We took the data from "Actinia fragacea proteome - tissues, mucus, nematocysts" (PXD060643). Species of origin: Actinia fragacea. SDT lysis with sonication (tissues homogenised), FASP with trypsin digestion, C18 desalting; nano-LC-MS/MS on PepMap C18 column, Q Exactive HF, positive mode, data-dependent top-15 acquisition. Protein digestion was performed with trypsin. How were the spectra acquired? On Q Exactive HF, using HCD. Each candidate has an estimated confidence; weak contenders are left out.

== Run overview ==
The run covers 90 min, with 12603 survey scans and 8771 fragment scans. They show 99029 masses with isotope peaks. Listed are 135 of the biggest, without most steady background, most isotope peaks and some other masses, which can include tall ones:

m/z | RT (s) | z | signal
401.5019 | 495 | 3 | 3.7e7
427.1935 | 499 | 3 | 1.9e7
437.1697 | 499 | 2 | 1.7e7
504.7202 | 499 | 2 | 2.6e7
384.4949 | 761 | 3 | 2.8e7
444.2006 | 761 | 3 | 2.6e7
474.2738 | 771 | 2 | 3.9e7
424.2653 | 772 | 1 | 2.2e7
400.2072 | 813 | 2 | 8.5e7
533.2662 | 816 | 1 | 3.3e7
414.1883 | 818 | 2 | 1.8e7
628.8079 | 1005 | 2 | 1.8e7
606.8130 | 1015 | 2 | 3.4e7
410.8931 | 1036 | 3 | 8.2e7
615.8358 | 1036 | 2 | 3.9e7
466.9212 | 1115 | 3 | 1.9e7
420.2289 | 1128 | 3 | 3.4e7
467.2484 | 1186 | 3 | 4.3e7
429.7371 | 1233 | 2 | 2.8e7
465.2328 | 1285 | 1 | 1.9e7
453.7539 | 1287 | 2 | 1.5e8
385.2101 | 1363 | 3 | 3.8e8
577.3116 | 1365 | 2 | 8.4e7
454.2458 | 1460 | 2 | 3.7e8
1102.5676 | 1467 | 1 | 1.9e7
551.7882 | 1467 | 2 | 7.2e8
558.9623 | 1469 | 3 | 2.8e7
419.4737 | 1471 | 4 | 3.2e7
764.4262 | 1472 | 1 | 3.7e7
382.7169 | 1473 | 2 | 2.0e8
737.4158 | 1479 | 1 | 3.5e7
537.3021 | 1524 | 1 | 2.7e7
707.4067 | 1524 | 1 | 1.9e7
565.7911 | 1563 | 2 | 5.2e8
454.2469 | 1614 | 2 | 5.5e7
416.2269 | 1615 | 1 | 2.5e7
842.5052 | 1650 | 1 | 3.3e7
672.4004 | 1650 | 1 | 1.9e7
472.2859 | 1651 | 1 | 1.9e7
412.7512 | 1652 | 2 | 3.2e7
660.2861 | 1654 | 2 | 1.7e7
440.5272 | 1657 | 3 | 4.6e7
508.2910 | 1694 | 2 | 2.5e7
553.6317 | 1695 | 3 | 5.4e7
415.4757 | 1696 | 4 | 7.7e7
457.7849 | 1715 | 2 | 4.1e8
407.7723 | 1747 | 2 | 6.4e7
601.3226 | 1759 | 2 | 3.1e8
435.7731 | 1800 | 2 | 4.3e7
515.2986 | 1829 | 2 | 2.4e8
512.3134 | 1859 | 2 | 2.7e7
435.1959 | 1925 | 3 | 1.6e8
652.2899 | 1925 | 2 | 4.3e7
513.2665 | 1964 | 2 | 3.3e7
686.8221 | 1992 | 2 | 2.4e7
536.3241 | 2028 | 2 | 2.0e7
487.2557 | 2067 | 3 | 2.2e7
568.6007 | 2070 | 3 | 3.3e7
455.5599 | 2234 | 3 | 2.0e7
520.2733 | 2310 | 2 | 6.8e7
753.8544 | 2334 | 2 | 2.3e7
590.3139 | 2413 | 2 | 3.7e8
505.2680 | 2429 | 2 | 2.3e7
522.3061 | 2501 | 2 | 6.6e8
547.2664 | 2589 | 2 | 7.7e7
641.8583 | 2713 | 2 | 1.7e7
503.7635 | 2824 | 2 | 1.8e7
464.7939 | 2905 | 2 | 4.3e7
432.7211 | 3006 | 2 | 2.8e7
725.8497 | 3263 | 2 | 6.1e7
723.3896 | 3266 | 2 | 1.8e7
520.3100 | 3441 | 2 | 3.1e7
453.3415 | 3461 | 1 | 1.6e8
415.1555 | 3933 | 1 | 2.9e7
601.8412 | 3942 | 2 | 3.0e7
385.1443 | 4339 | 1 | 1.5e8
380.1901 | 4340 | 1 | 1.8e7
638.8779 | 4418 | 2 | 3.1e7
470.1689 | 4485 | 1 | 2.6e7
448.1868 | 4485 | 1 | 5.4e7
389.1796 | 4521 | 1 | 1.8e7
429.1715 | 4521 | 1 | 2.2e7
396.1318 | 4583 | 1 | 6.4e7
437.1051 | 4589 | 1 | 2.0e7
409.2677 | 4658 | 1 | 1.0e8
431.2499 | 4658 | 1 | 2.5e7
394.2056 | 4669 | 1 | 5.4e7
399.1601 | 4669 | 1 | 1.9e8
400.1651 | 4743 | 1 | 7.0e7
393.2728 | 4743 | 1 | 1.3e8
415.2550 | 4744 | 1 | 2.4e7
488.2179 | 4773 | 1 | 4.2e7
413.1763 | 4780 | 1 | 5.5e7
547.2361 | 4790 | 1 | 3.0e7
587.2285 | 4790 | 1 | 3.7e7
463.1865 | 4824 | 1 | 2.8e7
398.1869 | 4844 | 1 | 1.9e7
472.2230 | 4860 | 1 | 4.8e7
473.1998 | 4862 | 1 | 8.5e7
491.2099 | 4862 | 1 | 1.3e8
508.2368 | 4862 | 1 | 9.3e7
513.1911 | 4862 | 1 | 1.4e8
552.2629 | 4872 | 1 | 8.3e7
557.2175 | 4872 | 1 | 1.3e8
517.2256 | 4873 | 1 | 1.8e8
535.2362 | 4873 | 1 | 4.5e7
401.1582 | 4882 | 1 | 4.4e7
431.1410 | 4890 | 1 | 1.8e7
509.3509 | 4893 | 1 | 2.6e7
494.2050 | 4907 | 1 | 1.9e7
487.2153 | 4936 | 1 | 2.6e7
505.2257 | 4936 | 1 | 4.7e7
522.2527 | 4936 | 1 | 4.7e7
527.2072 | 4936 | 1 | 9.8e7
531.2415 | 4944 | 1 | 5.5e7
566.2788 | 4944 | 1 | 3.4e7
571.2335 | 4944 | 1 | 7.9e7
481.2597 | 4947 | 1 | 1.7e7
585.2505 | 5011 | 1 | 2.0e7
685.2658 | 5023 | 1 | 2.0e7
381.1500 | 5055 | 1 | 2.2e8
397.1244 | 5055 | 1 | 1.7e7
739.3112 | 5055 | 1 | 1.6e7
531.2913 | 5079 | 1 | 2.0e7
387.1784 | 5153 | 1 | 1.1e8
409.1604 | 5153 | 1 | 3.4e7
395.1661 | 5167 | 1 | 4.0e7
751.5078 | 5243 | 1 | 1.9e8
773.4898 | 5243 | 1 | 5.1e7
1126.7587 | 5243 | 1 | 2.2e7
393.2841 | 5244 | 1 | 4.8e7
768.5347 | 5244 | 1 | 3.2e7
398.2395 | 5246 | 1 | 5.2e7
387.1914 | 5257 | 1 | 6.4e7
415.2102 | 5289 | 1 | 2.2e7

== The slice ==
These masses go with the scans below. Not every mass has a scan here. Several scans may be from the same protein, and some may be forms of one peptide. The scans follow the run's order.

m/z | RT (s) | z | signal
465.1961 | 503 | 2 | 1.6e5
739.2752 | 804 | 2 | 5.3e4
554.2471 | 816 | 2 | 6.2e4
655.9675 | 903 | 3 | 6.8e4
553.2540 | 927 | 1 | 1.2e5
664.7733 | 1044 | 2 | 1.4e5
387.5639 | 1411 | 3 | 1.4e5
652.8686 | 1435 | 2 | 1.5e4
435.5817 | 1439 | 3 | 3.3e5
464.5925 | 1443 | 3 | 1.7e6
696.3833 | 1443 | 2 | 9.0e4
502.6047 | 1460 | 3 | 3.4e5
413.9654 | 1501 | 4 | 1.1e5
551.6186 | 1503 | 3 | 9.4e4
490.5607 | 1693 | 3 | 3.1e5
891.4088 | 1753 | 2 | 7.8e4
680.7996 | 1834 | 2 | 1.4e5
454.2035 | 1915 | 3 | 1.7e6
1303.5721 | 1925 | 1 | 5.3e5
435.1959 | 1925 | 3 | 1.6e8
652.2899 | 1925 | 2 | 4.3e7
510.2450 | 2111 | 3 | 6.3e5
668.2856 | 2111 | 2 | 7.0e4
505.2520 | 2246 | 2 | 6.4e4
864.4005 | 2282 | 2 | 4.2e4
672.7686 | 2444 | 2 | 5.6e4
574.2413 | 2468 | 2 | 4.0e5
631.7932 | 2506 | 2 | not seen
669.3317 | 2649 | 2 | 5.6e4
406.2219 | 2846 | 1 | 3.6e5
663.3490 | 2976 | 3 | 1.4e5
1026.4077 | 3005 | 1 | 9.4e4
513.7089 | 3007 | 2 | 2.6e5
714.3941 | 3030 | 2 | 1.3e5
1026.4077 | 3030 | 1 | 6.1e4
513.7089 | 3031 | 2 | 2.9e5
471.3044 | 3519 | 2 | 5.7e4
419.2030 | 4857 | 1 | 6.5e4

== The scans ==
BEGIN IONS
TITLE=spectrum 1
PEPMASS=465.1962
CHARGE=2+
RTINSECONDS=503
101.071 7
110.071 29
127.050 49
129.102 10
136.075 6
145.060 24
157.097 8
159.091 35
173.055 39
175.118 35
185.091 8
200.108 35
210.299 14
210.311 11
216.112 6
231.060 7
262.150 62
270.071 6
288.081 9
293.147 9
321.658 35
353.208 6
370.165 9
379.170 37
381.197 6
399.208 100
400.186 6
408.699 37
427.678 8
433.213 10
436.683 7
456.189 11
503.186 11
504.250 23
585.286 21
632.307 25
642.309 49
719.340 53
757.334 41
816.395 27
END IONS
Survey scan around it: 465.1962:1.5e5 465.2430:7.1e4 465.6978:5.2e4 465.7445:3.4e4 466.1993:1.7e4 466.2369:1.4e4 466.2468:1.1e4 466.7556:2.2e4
What it could be:
- GDN(deam)GWHSR 99%
Source protein: DELTA-actitoxin-Afr1a (B9W5G6, Actinia fragacea)
Peaks accounted for: {"110.071": "imm(H)", "145.060": "a2", "159.091": "imm(W)", "173.055": "b2", "175.118": "y1", "231.060": "int(DN(deam))", "262.150": "y2", "270.071": "b3-18", "288.081": "b3", "293.147": "y4(2+)", "321.658": "y5(2+)", "370.165": "y6-18(2+)", "379.170": "y6(2+)", "381.197": "y3-18", "399.208": "y3", "427.678": "y7-18(2+)", "436.683": "y7(2+)", "456.189": "parent-18(2+)", "585.286": "y4", "642.309": "y5", "757.334": "y6"}

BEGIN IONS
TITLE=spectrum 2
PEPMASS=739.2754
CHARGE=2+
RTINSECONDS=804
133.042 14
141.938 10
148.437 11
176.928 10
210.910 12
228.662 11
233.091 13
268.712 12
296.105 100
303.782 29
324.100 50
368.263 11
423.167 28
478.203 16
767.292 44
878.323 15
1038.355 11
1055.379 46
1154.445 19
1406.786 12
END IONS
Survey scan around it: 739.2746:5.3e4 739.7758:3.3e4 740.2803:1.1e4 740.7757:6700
What it could be:
- C(cam)YVC(cam)QSSDGNC(cam)K 90%
Source protein: CD59 glycoprotein-like (LOC116291007, A0A6P8HMV9, Actinia tenebrosa)
Peaks accounted for: {"133.042": "a1", "296.105": "a2", "324.100": "b2", "423.167": "b3", "478.203": "y4", "767.292": "y7", "878.323": "y8-17", "1038.355": "y9-17", "1055.379": "y9", "1154.445": "y10"}

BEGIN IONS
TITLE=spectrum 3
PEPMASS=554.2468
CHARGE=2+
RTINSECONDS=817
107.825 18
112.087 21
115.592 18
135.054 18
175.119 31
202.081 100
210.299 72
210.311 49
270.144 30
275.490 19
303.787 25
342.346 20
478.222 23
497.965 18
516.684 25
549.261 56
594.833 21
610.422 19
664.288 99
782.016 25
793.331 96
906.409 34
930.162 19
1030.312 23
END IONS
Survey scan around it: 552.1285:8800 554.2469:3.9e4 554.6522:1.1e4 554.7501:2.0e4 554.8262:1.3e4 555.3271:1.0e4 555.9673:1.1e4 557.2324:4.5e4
What it could be:
- SNLEDASSER 99%
Source protein: Apolipophorins-like (LOC116289154, A0A6P8H676, Actinia tenebrosa)
Peaks accounted for: {"112.087": "imm(R-17)", "175.119": "y1", "202.081": "b2", "478.222": "y4", "549.261": "y5", "664.288": "y6", "793.331": "y7", "906.409": "y8"}

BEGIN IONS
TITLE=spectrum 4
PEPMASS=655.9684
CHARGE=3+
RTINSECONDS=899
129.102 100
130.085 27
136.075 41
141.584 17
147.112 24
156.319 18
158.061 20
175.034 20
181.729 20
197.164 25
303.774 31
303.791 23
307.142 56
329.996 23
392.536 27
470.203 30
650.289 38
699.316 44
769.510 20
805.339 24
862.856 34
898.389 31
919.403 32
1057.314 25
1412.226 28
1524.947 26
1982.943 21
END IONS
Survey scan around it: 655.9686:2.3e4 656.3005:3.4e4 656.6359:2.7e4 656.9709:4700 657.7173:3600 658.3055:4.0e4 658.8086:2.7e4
What it could be:
- KLDSTNANSHEGE(me)VYC(cam)K 45%
- KLDSTNANSHE(me)GEVYC(cam)K 45%
The doubt is over which residue is modified.
Source protein: Cysteine and glycine-rich protein 1-like (LOC116306377, A0A6P8IYN5, Actinia tenebrosa)
Fragments explained for the leading candidate: {"129.102": "y1-18", "130.085": "y1-17", "136.075": "imm(Y)", "147.112": "y1", "307.142": "y2", "470.203": "y3", "650.289": "parent-17(3+)", "699.316": "b13(2+)", "805.339": "y14(2+)", "862.856": "y15(2+)", "898.389": "y7", "919.403": "y16(2+)"}

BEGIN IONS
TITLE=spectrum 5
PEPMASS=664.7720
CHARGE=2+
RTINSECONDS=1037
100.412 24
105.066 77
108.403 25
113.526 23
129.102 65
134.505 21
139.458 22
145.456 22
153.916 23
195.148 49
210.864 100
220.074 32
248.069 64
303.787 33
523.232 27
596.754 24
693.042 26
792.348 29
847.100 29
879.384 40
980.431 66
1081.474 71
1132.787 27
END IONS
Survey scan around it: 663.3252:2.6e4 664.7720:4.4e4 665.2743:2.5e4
What it could be: unidentified

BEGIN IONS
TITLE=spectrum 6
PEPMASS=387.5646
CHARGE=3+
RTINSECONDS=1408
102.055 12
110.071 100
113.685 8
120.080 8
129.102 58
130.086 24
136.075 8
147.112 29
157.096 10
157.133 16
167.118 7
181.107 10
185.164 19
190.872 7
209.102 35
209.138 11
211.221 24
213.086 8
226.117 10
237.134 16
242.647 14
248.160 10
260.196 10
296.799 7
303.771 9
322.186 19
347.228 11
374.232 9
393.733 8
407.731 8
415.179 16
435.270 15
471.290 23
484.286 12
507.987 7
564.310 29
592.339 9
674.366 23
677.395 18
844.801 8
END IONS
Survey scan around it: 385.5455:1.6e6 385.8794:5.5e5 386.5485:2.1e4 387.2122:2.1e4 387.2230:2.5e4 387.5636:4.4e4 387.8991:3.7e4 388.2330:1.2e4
What it could be:
- HAILEIHVTK 99%
Source protein: DELTA-actitoxin-Afr1a (B9W5G6, Actinia fragacea)
Peaks accounted for: {"102.055": "imm(E)", "110.071": "imm(H)", "129.102": "y1-18", "130.086": "y1-17", "147.112": "y1", "181.107": "a2", "209.102": "b2", "209.138": "int(HV-28)", "237.134": "int(HV)", "242.647": "y4(2+)", "248.160": "y2", "322.186": "b3", "347.228": "y3", "407.731": "b7(2+)", "435.270": "b4", "484.286": "y4", "564.310": "b5", "677.395": "b6"}

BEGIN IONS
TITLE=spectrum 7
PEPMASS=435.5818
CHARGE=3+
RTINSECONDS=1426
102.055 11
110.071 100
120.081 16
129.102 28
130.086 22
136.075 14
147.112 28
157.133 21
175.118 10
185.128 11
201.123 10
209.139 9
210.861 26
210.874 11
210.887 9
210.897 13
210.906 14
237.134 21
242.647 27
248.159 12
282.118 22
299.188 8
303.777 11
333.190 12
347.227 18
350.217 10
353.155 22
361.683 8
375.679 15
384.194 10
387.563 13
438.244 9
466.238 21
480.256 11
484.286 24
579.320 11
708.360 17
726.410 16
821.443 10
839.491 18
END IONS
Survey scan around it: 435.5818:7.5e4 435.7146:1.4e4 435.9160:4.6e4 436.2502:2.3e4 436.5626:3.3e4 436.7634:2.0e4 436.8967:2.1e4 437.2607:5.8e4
Relative to scan 6, this peptide measures about 144.05 Da heavier. The peaks in common include scan 6's y1, y2, y3, y4 and y4(2+). Moved by the same mass: that scan's b2 to 353.155 (b4 here), b3 to 466.238 (b5 here), b4 to 579.320 (b6 here), b5 to 708.360 (b7 here), b6 to 821.443 (b8 here).
What it could be:
- SGHAILEIHVTK 99%
Source protein: DELTA-actitoxin-Afr1a (B9W5G6, Actinia fragacea)
Peaks accounted for: {"102.055": "imm(E)", "110.071": "imm(H)", "129.102": "y1-18", "130.086": "y1-17", "147.112": "y1", "157.133": "int(AI-28)", "185.128": "int(AI)", "201.123": "int(VT)", "209.139": "int(HV-28)", "237.134": "int(HV)", "242.647": "y4(2+)", "248.159": "y2", "282.118": "b3", "299.188": "y5(2+)", "347.227": "y3", "350.217": "int(IHV)", "353.155": "b4", "387.563": "y10(3+)", "438.244": "a5", "466.238": "b5", "484.286": "y4", "579.320": "b6", "708.360": "b7", "726.410": "y6", "821.443": "b8", "839.491": "y7"}

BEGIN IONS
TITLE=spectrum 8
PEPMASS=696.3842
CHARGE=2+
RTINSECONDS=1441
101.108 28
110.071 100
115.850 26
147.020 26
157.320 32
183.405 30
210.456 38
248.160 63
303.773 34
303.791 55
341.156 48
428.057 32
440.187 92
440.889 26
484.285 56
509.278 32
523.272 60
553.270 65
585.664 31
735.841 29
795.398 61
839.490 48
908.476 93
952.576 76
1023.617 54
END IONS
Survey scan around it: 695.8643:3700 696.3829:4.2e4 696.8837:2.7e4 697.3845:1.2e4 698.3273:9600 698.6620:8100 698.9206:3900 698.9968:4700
Compared with scan 7, the neutral mass is about 87.03 Da heavier. Recurring here: that scan's y2, y4 and y7. Shifted by that mass: scan 7's b4 to 440.187 (b5 here), b5 to 553.270 (b6 here), b7 to 795.398 (b8 here), b8 to 908.476 (b9 here).
What it could be:
- SSGHAILEIHVTK 99%
Source protein: DELTA-actitoxin-Afr1a (B9W5G6, Actinia fragacea)
Peaks accounted for: {"101.108": "imm(K)", "110.071": "imm(H)", "248.160": "y2", "440.187": "b5", "484.285": "y4", "523.272": "b10(2+)", "553.270": "b6", "795.398": "b8", "839.490": "y7", "908.476": "b9", "952.576": "y8", "1023.617": "y9"}

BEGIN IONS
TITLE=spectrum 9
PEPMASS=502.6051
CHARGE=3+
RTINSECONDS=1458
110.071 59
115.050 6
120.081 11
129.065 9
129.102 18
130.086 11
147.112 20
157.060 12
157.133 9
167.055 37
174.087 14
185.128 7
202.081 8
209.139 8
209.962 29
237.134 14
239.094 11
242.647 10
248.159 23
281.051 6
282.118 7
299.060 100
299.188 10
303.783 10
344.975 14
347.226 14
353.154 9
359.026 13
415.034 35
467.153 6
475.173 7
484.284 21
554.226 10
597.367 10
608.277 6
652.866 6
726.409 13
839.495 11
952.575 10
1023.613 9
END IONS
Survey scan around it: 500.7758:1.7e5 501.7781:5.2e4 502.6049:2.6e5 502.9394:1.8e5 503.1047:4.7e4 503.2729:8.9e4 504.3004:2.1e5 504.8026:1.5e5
Compared with scan 8, this peptide measures about 114.04 Da heavier. Shared peaks include scan 8's y2, y4, y7, y8 and y9. Shifted by that mass: that scan's b5 to 554.226 (b6 here).
What it could be:
- NSSGHAILEIHVTK 99%
Source protein: DELTA-actitoxin-Afr1a (B9W5G6, Actinia fragacea)
Peaks accounted for: {"110.071": "imm(H)", "129.102": "y1-18", "130.086": "y1-17", "147.112": "y1", "157.133": "int(AI-28)", "174.087": "a2", "185.128": "int(AI)", "202.081": "b2", "209.139": "int(HV-28)", "237.134": "int(HV)", "242.647": "y4(2+)", "248.159": "y2", "282.118": "int(SGH)", "299.188": "y5(2+)", "347.226": "y3", "353.154": "int(SGHA)", "484.284": "y4", "554.226": "b6", "597.367": "y5", "652.866": "y12(2+)", "726.409": "y6", "839.495": "y7", "952.575": "y8", "1023.613": "y9"}

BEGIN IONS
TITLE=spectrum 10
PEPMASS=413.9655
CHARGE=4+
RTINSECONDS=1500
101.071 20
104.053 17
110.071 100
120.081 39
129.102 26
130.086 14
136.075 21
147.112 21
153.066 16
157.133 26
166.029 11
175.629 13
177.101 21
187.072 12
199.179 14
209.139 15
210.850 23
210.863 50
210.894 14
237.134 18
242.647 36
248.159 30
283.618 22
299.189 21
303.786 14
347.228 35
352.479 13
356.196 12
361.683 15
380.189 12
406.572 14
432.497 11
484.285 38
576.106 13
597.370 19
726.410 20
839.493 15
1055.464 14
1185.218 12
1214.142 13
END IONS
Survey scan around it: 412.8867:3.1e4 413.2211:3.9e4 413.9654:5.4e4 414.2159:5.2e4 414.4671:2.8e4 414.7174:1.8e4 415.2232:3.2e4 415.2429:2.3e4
Relative to scan 9, this peptide measures about 147.04 Da heavier. The peaks in common include that scan's y2, y3, y4, y4(2+), y5, y5(2+), y6 and y7.
What it could be:
- M(ox)NSSGHAILEIHVTK 90%
- MNSSGH(ox)AILEIHVTK 10%
The doubt is over which residue is modified.
Source protein: DELTA-actitoxin-Afr1a (B9W5G6, Actinia fragacea)
Fragments explained for the leading candidate: {"104.053": "imm(M)", "110.071": "imm(H)", "129.102": "y1-18", "130.086": "y1-17", "147.112": "y1", "209.139": "int(HV-28)", "237.134": "int(HV)", "242.647": "y4(2+)", "248.159": "y2", "299.189": "y5(2+)", "347.228": "y3", "380.189": "int(EIH)", "406.572": "y11(3+)", "484.285": "y4", "597.370": "y5", "726.410": "y6", "839.493": "y7"}

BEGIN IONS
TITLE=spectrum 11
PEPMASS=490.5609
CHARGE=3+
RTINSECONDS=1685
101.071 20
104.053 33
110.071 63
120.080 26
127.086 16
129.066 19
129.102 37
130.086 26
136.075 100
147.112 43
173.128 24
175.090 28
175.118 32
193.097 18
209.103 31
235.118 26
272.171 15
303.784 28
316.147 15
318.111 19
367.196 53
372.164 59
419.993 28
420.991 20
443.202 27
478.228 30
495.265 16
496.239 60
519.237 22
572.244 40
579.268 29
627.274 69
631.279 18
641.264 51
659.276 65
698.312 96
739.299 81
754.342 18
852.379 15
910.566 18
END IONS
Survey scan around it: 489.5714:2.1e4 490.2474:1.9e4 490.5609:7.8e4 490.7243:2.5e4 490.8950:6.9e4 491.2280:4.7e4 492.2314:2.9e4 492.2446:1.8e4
What it could be:
- AYHAESIAMEGYK 99%
Source protein: Cysteine and glycine-rich protein 1-like (LOC116306377, A0A6P8IYN5, Actinia tenebrosa)
Peaks accounted for: {"104.053": "imm(M)", "110.071": "imm(H)", "129.102": "y1-18", "130.086": "y1-17", "136.075": "imm(Y)", "147.112": "y1", "209.103": "int(HA)", "318.111": "int(MEG)", "367.196": "y3", "372.164": "b3", "443.202": "b4", "478.228": "y4-18", "496.239": "y4", "572.244": "b5", "627.274": "y5", "631.279": "a6", "641.264": "b6-18", "659.276": "b6", "698.312": "y6", "754.342": "b7-18"}

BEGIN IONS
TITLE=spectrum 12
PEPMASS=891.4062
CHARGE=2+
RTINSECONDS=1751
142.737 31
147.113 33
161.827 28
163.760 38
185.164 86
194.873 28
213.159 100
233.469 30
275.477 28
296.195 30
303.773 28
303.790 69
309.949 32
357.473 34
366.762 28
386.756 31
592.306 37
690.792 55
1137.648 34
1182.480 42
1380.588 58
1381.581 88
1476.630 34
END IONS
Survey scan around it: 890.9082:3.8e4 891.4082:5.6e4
What it could be: no reliable match

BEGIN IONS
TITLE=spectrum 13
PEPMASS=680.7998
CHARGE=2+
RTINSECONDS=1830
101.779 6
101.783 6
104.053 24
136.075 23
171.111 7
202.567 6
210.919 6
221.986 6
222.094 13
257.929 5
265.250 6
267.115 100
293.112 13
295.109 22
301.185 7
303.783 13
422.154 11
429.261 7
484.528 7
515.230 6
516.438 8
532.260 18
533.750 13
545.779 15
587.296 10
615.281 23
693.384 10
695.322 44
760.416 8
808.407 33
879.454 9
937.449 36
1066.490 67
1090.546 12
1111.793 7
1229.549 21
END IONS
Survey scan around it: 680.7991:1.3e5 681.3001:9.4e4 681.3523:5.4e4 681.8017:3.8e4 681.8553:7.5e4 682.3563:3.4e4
What it could be:
- MYEELYYH(cam)R 70%
Source protein: DELTA-actitoxin-Afr1a (B9W5G6, Actinia fragacea), if the peptide is right
Peaks accounted for: {"104.053": "imm(M)", "136.075": "imm(Y)", "267.115": "a2", "293.112": "int(YE)", "295.109": "b2", "422.154": "int(YEE)", "515.230": "y3-17", "532.260": "y3", "533.750": "y7(2+)", "615.281": "y8(2+)", "695.322": "y4", "808.407": "y5", "937.449": "y6", "1066.490": "y7", "1229.549": "y8"}

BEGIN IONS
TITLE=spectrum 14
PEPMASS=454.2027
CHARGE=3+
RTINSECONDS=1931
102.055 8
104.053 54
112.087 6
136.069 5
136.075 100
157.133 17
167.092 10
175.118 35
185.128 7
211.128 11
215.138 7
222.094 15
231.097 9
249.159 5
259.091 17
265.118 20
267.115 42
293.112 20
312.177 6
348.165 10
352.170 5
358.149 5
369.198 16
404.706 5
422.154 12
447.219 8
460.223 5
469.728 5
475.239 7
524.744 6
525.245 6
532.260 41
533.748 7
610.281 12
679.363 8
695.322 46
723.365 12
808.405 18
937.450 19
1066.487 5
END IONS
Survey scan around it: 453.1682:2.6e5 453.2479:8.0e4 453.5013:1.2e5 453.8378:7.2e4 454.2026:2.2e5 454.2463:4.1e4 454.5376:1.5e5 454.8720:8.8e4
What it could be:
- MYEELYYH(cam)R 75%
Source protein: DELTA-actitoxin-Afr1a (B9W5G6, Actinia fragacea), if the peptide is right
Peaks accounted for: {"102.055": "imm(E)", "104.053": "imm(M)", "112.087": "imm(R-17)", "136.075": "imm(Y)", "175.118": "y1", "231.097": "int(EE-28)", "259.091": "int(EE)", "265.118": "int(YE-28)", "267.115": "a2", "293.112": "int(YE)", "348.165": "y4(2+)", "352.170": "y2-17", "358.149": "int(YH(cam))", "369.198": "y2", "404.706": "y5(2+)", "422.154": "int(YEE)", "460.223": "y6-18(2+)", "524.744": "y7-18(2+)", "525.245": "y7-18(2+) M+1", "532.260": "y3", "533.748": "y7(2+)", "695.322": "y4", "808.405": "y5", "937.450": "y6", "1066.487": "y7"}

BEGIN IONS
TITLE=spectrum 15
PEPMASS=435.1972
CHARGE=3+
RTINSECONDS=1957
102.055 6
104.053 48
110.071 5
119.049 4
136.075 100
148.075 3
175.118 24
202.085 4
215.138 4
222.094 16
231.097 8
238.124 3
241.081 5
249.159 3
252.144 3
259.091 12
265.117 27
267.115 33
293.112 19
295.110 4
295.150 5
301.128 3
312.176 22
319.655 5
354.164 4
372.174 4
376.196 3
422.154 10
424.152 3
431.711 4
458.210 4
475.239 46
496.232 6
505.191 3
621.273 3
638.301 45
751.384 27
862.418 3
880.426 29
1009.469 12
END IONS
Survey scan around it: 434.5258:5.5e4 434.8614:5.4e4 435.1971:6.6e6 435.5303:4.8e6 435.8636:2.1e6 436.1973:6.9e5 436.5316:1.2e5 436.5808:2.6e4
What it could be:
- MYEELYYHR 99%
Source protein: DELTA-actitoxin-Afr1a (B9W5G6, Actinia fragacea)
Peaks accounted for: {"102.055": "imm(E)", "104.053": "imm(M)", "110.071": "imm(H)", "136.075": "imm(Y)", "175.118": "y1", "231.097": "int(EE-28)", "238.124": "y3(2+)", "241.081": "int(EE-18)", "259.091": "int(EE)", "265.117": "int(YE-28)", "267.115": "a2", "293.112": "int(YE)", "295.110": "b2", "295.150": "y2-17", "301.128": "int(YH)", "312.176": "y2", "319.655": "y4(2+)", "354.164": "int(EEL-18)", "372.174": "int(EEL)", "376.196": "y5(2+)", "422.154": "int(YEE)", "424.152": "b3", "431.711": "y6-18(2+)", "458.210": "y3-17", "475.239": "y3", "496.232": "y7-18(2+)", "621.273": "y4-17", "638.301": "y4", "751.384": "y5", "862.418": "y6-18", "880.426": "y6", "1009.469": "y7"}

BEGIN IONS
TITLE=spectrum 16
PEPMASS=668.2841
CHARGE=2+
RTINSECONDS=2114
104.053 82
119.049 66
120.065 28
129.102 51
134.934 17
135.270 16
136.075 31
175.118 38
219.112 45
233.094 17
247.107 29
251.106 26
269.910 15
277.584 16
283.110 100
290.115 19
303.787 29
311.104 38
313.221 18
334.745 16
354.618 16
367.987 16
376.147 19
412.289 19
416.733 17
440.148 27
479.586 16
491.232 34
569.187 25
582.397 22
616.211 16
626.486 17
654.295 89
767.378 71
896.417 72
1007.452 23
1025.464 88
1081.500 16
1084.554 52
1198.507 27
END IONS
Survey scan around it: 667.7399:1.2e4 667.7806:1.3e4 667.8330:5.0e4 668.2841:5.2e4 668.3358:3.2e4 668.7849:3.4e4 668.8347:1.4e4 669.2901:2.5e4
What it could be:
- M(ox)YEELYYH(ox)R 75%
Source protein: DELTA-actitoxin-Afr1a (B9W5G6, Actinia fragacea), if the peptide is right
Peaks accounted for: {"104.053": "imm(M)", "136.075": "imm(Y)", "175.118": "y1", "247.107": "b2-64", "283.110": "a2", "311.104": "b2", "376.147": "b3-64", "440.148": "b3", "491.232": "y3", "569.187": "b4", "654.295": "y4", "767.378": "y5", "896.417": "y6", "1007.452": "y7-18", "1025.464": "y7"}

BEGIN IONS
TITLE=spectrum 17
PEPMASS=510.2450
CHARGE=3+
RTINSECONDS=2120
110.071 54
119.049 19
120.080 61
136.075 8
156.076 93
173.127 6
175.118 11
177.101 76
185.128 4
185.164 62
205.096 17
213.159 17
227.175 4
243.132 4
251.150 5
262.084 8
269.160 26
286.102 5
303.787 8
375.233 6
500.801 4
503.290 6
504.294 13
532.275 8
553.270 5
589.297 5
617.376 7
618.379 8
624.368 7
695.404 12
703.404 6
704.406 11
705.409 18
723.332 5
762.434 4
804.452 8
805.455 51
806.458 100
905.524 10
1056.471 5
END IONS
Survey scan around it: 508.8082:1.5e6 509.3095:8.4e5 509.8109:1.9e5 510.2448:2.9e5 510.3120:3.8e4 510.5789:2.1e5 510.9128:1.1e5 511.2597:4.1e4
What it could be:
- GFM(ox)NSSGHAILEIH 99%
Source protein: DELTA-actitoxin-Afr1a (B9W5G6, Actinia fragacea)
Peaks accounted for: {"110.071": "imm(H)", "120.080": "imm(F)", "156.076": "y1", "177.101": "a2", "185.128": "int(AI)", "205.096": "b2", "227.175": "int(IL)", "243.132": "int(LE)", "251.150": "y2-18", "262.084": "int(M(ox)N)", "269.160": "y2", "532.275": "y10(2+)", "589.297": "y11(2+)", "624.368": "y5", "695.404": "y6"}

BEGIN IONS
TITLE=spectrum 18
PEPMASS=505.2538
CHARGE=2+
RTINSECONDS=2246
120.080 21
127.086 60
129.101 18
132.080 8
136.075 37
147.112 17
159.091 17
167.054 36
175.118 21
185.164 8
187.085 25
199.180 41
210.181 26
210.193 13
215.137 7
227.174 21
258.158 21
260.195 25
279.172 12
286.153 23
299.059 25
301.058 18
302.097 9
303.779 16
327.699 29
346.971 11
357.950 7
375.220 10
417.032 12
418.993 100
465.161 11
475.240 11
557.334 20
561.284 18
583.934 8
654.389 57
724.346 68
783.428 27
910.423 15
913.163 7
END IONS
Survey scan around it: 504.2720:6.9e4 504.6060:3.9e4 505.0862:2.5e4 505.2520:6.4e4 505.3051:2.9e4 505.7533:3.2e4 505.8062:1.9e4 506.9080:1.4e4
What it could be:
- VWYGEDLK 99%
Source protein: Uncharacterized protein LOC116296830 (LOC116296830, A0A6P8I7W4, Actinia tenebrosa)
Peaks accounted for: {"129.101": "y1-18", "136.075": "imm(Y)", "147.112": "y1", "159.091": "imm(W)", "258.158": "a2", "260.195": "y2", "286.153": "b2", "302.097": "int(GED)", "375.220": "y3", "465.161": "int(YGED)", "561.284": "y5", "724.346": "y6", "910.423": "y7"}

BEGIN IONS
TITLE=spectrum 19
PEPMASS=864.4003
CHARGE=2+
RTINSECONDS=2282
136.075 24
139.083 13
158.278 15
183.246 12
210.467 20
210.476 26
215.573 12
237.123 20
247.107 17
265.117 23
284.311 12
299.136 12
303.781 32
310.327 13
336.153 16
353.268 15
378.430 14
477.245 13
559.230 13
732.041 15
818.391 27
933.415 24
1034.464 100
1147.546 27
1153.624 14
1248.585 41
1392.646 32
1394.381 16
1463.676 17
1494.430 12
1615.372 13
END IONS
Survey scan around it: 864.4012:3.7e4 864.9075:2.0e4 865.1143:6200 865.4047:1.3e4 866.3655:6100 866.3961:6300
What it could be:
- YTAGSTLTDNALNC(cam)AR 90%
Source protein: Collagen alpha-1(XII) chain-like (LOC116300524, A0A6P8ICG7, Actinia tenebrosa)
Peaks accounted for: {"136.075": "imm(Y)", "237.123": "a2", "247.107": "b2-18", "265.117": "b2", "336.153": "b3", "818.391": "y7", "933.415": "y8", "1034.464": "y9", "1147.546": "y10", "1248.585": "y11", "1392.646": "y13", "1463.676": "y14"}

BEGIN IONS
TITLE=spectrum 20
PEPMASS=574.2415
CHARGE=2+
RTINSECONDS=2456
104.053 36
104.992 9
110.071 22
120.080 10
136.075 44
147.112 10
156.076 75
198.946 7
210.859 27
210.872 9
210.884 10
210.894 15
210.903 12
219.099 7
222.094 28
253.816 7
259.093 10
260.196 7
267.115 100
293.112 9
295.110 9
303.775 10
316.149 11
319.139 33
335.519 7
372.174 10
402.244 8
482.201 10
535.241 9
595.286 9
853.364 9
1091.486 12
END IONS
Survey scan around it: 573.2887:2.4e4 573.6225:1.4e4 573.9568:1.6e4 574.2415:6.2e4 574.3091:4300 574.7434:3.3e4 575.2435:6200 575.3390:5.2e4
Relative to scan 15, the neutral mass is about 156.10 Da lighter. The peaks in common include that scan's b2. Moved by the same mass: that scan's y2 to 156.076 (y1 here), y3 to 319.139 (y2 here), y4 to 482.201 (y3 here), y5 to 595.286 (y4 here), y7 to 853.364 (y6 here).
What it could be:
- MYEELYYH 99%
Source protein: DELTA-actitoxin-Afr1a (B9W5G6, Actinia fragacea)
Peaks accounted for: {"104.053": "imm(M)", "110.071": "imm(H)", "136.075": "imm(Y)", "156.076": "y1", "259.093": "int(EE)", "267.115": "a2", "293.112": "int(YE)", "295.110": "b2", "319.139": "y2", "372.174": "int(EEL)", "482.201": "y3", "535.241": "int(YEEL)", "595.286": "y4", "853.364": "y6"}

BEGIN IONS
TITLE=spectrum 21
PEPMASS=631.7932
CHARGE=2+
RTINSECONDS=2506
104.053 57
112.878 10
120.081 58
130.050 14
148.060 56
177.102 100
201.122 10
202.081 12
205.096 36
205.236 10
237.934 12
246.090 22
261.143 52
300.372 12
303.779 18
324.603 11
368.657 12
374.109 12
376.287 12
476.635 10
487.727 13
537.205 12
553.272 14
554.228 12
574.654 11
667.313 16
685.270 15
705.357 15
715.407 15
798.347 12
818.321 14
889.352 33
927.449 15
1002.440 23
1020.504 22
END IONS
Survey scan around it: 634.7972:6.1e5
What it could be:
- GFMNSSGHAILE 99%
Source protein: DELTA-actitoxin-Afr1a (B9W5G6, Actinia fragacea)
Peaks accounted for: {"104.053": "imm(M)", "120.081": "imm(F)", "130.050": "y1-18", "148.060": "y1", "177.102": "a2", "202.081": "int(NS)", "205.096": "b2", "246.090": "int(MN)", "261.143": "y2", "537.205": "b5", "818.321": "b8", "889.352": "b9", "927.449": "y9", "1002.440": "b10"}

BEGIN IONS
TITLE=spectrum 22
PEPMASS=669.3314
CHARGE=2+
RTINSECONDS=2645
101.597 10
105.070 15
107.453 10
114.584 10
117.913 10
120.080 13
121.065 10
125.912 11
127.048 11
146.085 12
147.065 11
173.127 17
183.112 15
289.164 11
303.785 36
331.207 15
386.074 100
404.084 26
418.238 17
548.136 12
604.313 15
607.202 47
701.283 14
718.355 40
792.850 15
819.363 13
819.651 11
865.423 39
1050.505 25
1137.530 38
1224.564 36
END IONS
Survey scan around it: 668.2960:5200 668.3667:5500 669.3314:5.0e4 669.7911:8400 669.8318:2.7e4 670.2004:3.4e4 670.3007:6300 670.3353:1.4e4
What it could be:
- ISSGQFNWSGVR 99%
Source protein: Uncharacterized protein LOC116297774 (LOC116297774, A0A6P8I9T8, Actinia tenebrosa)
Peaks accounted for: {"120.080": "imm(F)", "173.127": "a2", "183.112": "b2-18", "331.207": "y3", "418.238": "y4", "604.313": "y5", "718.355": "y6", "865.423": "y7", "1050.505": "y9", "1137.530": "y10", "1224.564": "y11"}

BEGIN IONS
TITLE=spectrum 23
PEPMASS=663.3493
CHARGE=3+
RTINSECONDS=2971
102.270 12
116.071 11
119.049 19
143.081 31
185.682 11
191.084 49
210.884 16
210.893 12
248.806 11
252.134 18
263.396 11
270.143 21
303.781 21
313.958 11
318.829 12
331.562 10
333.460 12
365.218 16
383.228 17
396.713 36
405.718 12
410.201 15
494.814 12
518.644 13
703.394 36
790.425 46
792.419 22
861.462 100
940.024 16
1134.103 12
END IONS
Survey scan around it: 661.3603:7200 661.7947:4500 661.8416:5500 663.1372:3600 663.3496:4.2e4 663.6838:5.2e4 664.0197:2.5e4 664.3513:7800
What it could be: no peptide assigned

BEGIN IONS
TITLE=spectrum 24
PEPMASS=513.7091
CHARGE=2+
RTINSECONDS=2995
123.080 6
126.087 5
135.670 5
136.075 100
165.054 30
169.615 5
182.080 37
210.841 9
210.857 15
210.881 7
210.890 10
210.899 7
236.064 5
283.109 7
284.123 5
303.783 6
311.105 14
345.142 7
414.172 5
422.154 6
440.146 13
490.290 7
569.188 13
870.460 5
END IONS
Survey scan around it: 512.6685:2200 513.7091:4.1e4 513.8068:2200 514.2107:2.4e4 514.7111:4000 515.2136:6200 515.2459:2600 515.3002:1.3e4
What it could be:
- M(ox)YEELYY 99%
Source protein: DELTA-actitoxin-Afr1a (B9W5G6, Actinia fragacea)
Peaks accounted for: {"136.075": "imm(Y)", "182.080": "y1", "283.109": "a2", "311.105": "b2", "345.142": "y2", "422.154": "int(YEE)", "440.146": "b3", "569.188": "b4"}

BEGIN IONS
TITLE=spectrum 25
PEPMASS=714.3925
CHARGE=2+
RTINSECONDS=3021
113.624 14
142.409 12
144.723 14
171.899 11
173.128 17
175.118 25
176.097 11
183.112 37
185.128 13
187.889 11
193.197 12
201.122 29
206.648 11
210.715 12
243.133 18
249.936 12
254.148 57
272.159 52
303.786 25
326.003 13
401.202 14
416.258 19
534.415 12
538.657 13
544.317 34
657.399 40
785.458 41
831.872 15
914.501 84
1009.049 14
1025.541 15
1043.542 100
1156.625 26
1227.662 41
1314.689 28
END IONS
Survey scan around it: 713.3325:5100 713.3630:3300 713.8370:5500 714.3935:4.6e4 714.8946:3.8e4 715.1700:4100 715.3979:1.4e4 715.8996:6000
What it could be: unidentified

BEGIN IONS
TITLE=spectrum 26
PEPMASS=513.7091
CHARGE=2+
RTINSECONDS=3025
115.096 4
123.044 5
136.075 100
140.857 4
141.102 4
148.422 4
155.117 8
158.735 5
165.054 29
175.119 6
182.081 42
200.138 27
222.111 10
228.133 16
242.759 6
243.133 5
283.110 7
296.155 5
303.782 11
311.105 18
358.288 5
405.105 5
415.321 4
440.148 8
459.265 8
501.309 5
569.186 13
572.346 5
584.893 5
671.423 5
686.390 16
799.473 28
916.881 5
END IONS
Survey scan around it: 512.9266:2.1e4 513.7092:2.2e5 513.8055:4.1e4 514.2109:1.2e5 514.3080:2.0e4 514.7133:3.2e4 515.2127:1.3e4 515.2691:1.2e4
Same precursor as scan 24. The peaks in common include scan 24's b2, b3, b4 and y1.
What it could be:
- M(ox)YEELYY 98%
Source protein: DELTA-actitoxin-Afr1a (B9W5G6, Actinia fragacea)
Peaks accounted for: {"136.075": "imm(Y)", "182.081": "y1", "243.133": "int(EL)", "283.110": "a2", "311.105": "b2", "440.148": "b3", "569.186": "b4"}

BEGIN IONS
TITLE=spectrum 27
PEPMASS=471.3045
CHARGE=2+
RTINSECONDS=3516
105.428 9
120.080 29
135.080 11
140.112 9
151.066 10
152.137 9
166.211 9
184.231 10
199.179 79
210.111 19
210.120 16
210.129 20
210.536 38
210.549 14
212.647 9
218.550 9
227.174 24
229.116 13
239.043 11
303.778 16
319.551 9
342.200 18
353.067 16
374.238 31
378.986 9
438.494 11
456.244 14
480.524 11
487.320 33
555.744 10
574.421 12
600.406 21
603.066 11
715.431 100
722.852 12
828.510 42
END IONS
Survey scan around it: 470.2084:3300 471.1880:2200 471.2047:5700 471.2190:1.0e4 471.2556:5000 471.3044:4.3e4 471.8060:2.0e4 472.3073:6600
What it could be:
- LLN(deam)IIGGLK 99%
Source protein: Beta-hexosaminidase (LOC116287940, A0A6P8HD84, Actinia tenebrosa)
Peaks accounted for: {"199.179": "a2", "227.174": "b2", "229.116": "int(LN(deam))", "342.200": "b3", "374.238": "y4", "487.320": "y5", "600.406": "y6", "715.431": "y7", "828.510": "y8"}

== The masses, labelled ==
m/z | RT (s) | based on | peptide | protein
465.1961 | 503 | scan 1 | GDN(deam)GWHSR | DELTA-actitoxin-Afr1a (B9W5G6)
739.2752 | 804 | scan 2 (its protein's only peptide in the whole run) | C(cam)YVC(cam)QSSDGNC(cam)K | CD59 glycoprotein-like (A0A6P8HMV9) (rests on one peptide)
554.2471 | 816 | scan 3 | SNLEDASSER | Apolipophorins-like (A0A6P8H676)
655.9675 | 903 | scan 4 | KLDSTNANSHEGE(me)VYC(cam)K (site uncertain) | Cysteine and glycine-rich protein 1-like (A0A6P8IYN5)
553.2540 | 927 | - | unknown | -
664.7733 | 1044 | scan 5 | unknown | -
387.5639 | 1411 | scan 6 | HAILEIHVTK | DELTA-actitoxin-Afr1a (B9W5G6)
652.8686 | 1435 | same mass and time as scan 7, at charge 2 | SGHAILEIHVTK | DELTA-actitoxin-Afr1a (B9W5G6)
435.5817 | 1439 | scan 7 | SGHAILEIHVTK | DELTA-actitoxin-Afr1a (B9W5G6)
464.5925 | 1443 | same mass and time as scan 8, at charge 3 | SSGHAILEIHVTK | DELTA-actitoxin-Afr1a (B9W5G6)
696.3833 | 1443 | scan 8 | SSGHAILEIHVTK | DELTA-actitoxin-Afr1a (B9W5G6)
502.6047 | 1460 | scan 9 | NSSGHAILEIHVTK | DELTA-actitoxin-Afr1a (B9W5G6)
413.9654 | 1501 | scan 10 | M(ox)NSSGHAILEIHVTK (site uncertain) | DELTA-actitoxin-Afr1a (B9W5G6)
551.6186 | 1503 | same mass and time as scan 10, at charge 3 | M(ox)NSSGHAILEIHVTK (site uncertain) | DELTA-actitoxin-Afr1a (B9W5G6)
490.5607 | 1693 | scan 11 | AYHAESIAMEGYK | Cysteine and glycine-rich protein 1-like (A0A6P8IYN5)
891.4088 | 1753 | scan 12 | unknown | -
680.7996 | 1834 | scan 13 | MYEELYYH(cam)R (uncertain) | DELTA-actitoxin-Afr1a (B9W5G6), if the peptide is right
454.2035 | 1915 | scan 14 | MYEELYYH(cam)R (uncertain) | DELTA-actitoxin-Afr1a (B9W5G6), if the peptide is right
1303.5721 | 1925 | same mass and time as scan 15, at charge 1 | MYEELYYHR | DELTA-actitoxin-Afr1a (B9W5G6)
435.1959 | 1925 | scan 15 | MYEELYYHR | DELTA-actitoxin-Afr1a (B9W5G6)
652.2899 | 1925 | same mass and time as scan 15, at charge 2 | MYEELYYHR | DELTA-actitoxin-Afr1a (B9W5G6)
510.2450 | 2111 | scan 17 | GFM(ox)NSSGHAILEIH | DELTA-actitoxin-Afr1a (B9W5G6)
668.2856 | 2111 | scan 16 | M(ox)YEELYYH(ox)R (uncertain) | DELTA-actitoxin-Afr1a (B9W5G6), if the peptide is right
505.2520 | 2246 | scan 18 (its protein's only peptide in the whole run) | VWYGEDLK | Uncharacterized protein LOC116296830 (A0A6P8I7W4) (rests on one peptide)
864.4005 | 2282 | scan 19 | YTAGSTLTDNALNC(cam)AR | Collagen alpha-1(XII) chain-like (A0A6P8ICG7)
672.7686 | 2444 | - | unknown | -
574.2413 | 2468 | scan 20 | MYEELYYH | DELTA-actitoxin-Afr1a (B9W5G6)
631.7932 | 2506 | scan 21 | GFMNSSGHAILE | DELTA-actitoxin-Afr1a (B9W5G6)
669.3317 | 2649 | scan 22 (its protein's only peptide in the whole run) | ISSGQFNWSGVR | Uncharacterized protein LOC116297774 (A0A6P8I9T8) (rests on one peptide)
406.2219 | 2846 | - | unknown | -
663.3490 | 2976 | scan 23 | unknown | -
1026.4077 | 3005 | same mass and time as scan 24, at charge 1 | M(ox)YEELYY | DELTA-actitoxin-Afr1a (B9W5G6)
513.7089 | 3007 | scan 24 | M(ox)YEELYY | DELTA-actitoxin-Afr1a (B9W5G6)
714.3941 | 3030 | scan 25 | unknown | -
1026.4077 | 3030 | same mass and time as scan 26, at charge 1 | M(ox)YEELYY | DELTA-actitoxin-Afr1a (B9W5G6)
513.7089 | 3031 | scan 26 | M(ox)YEELYY | DELTA-actitoxin-Afr1a (B9W5G6)
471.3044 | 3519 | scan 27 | LLN(deam)IIGGLK | Beta-hexosaminidase (A0A6P8HD84)
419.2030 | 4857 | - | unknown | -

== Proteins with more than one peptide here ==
- Scans 1, 6, 7, 8, 9, 10, 15, 17, 20, 21, 24 and 26: 11 peptides of DELTA-actitoxin-Afr1a (B9W5G6, Actinia fragacea). These scans cover residues 132-140, 145-152 and 162-178 of its 179 residues. Scans 13, 14 and 16 may belong here too.
- Scans 4 and 11: 2 peptides of Cysteine and glycine-rich protein 1-like (LOC116306377, A0A6P8IYN5, Actinia tenebrosa). These scans cover residues 23-35 and 182-198 of its 223 residues.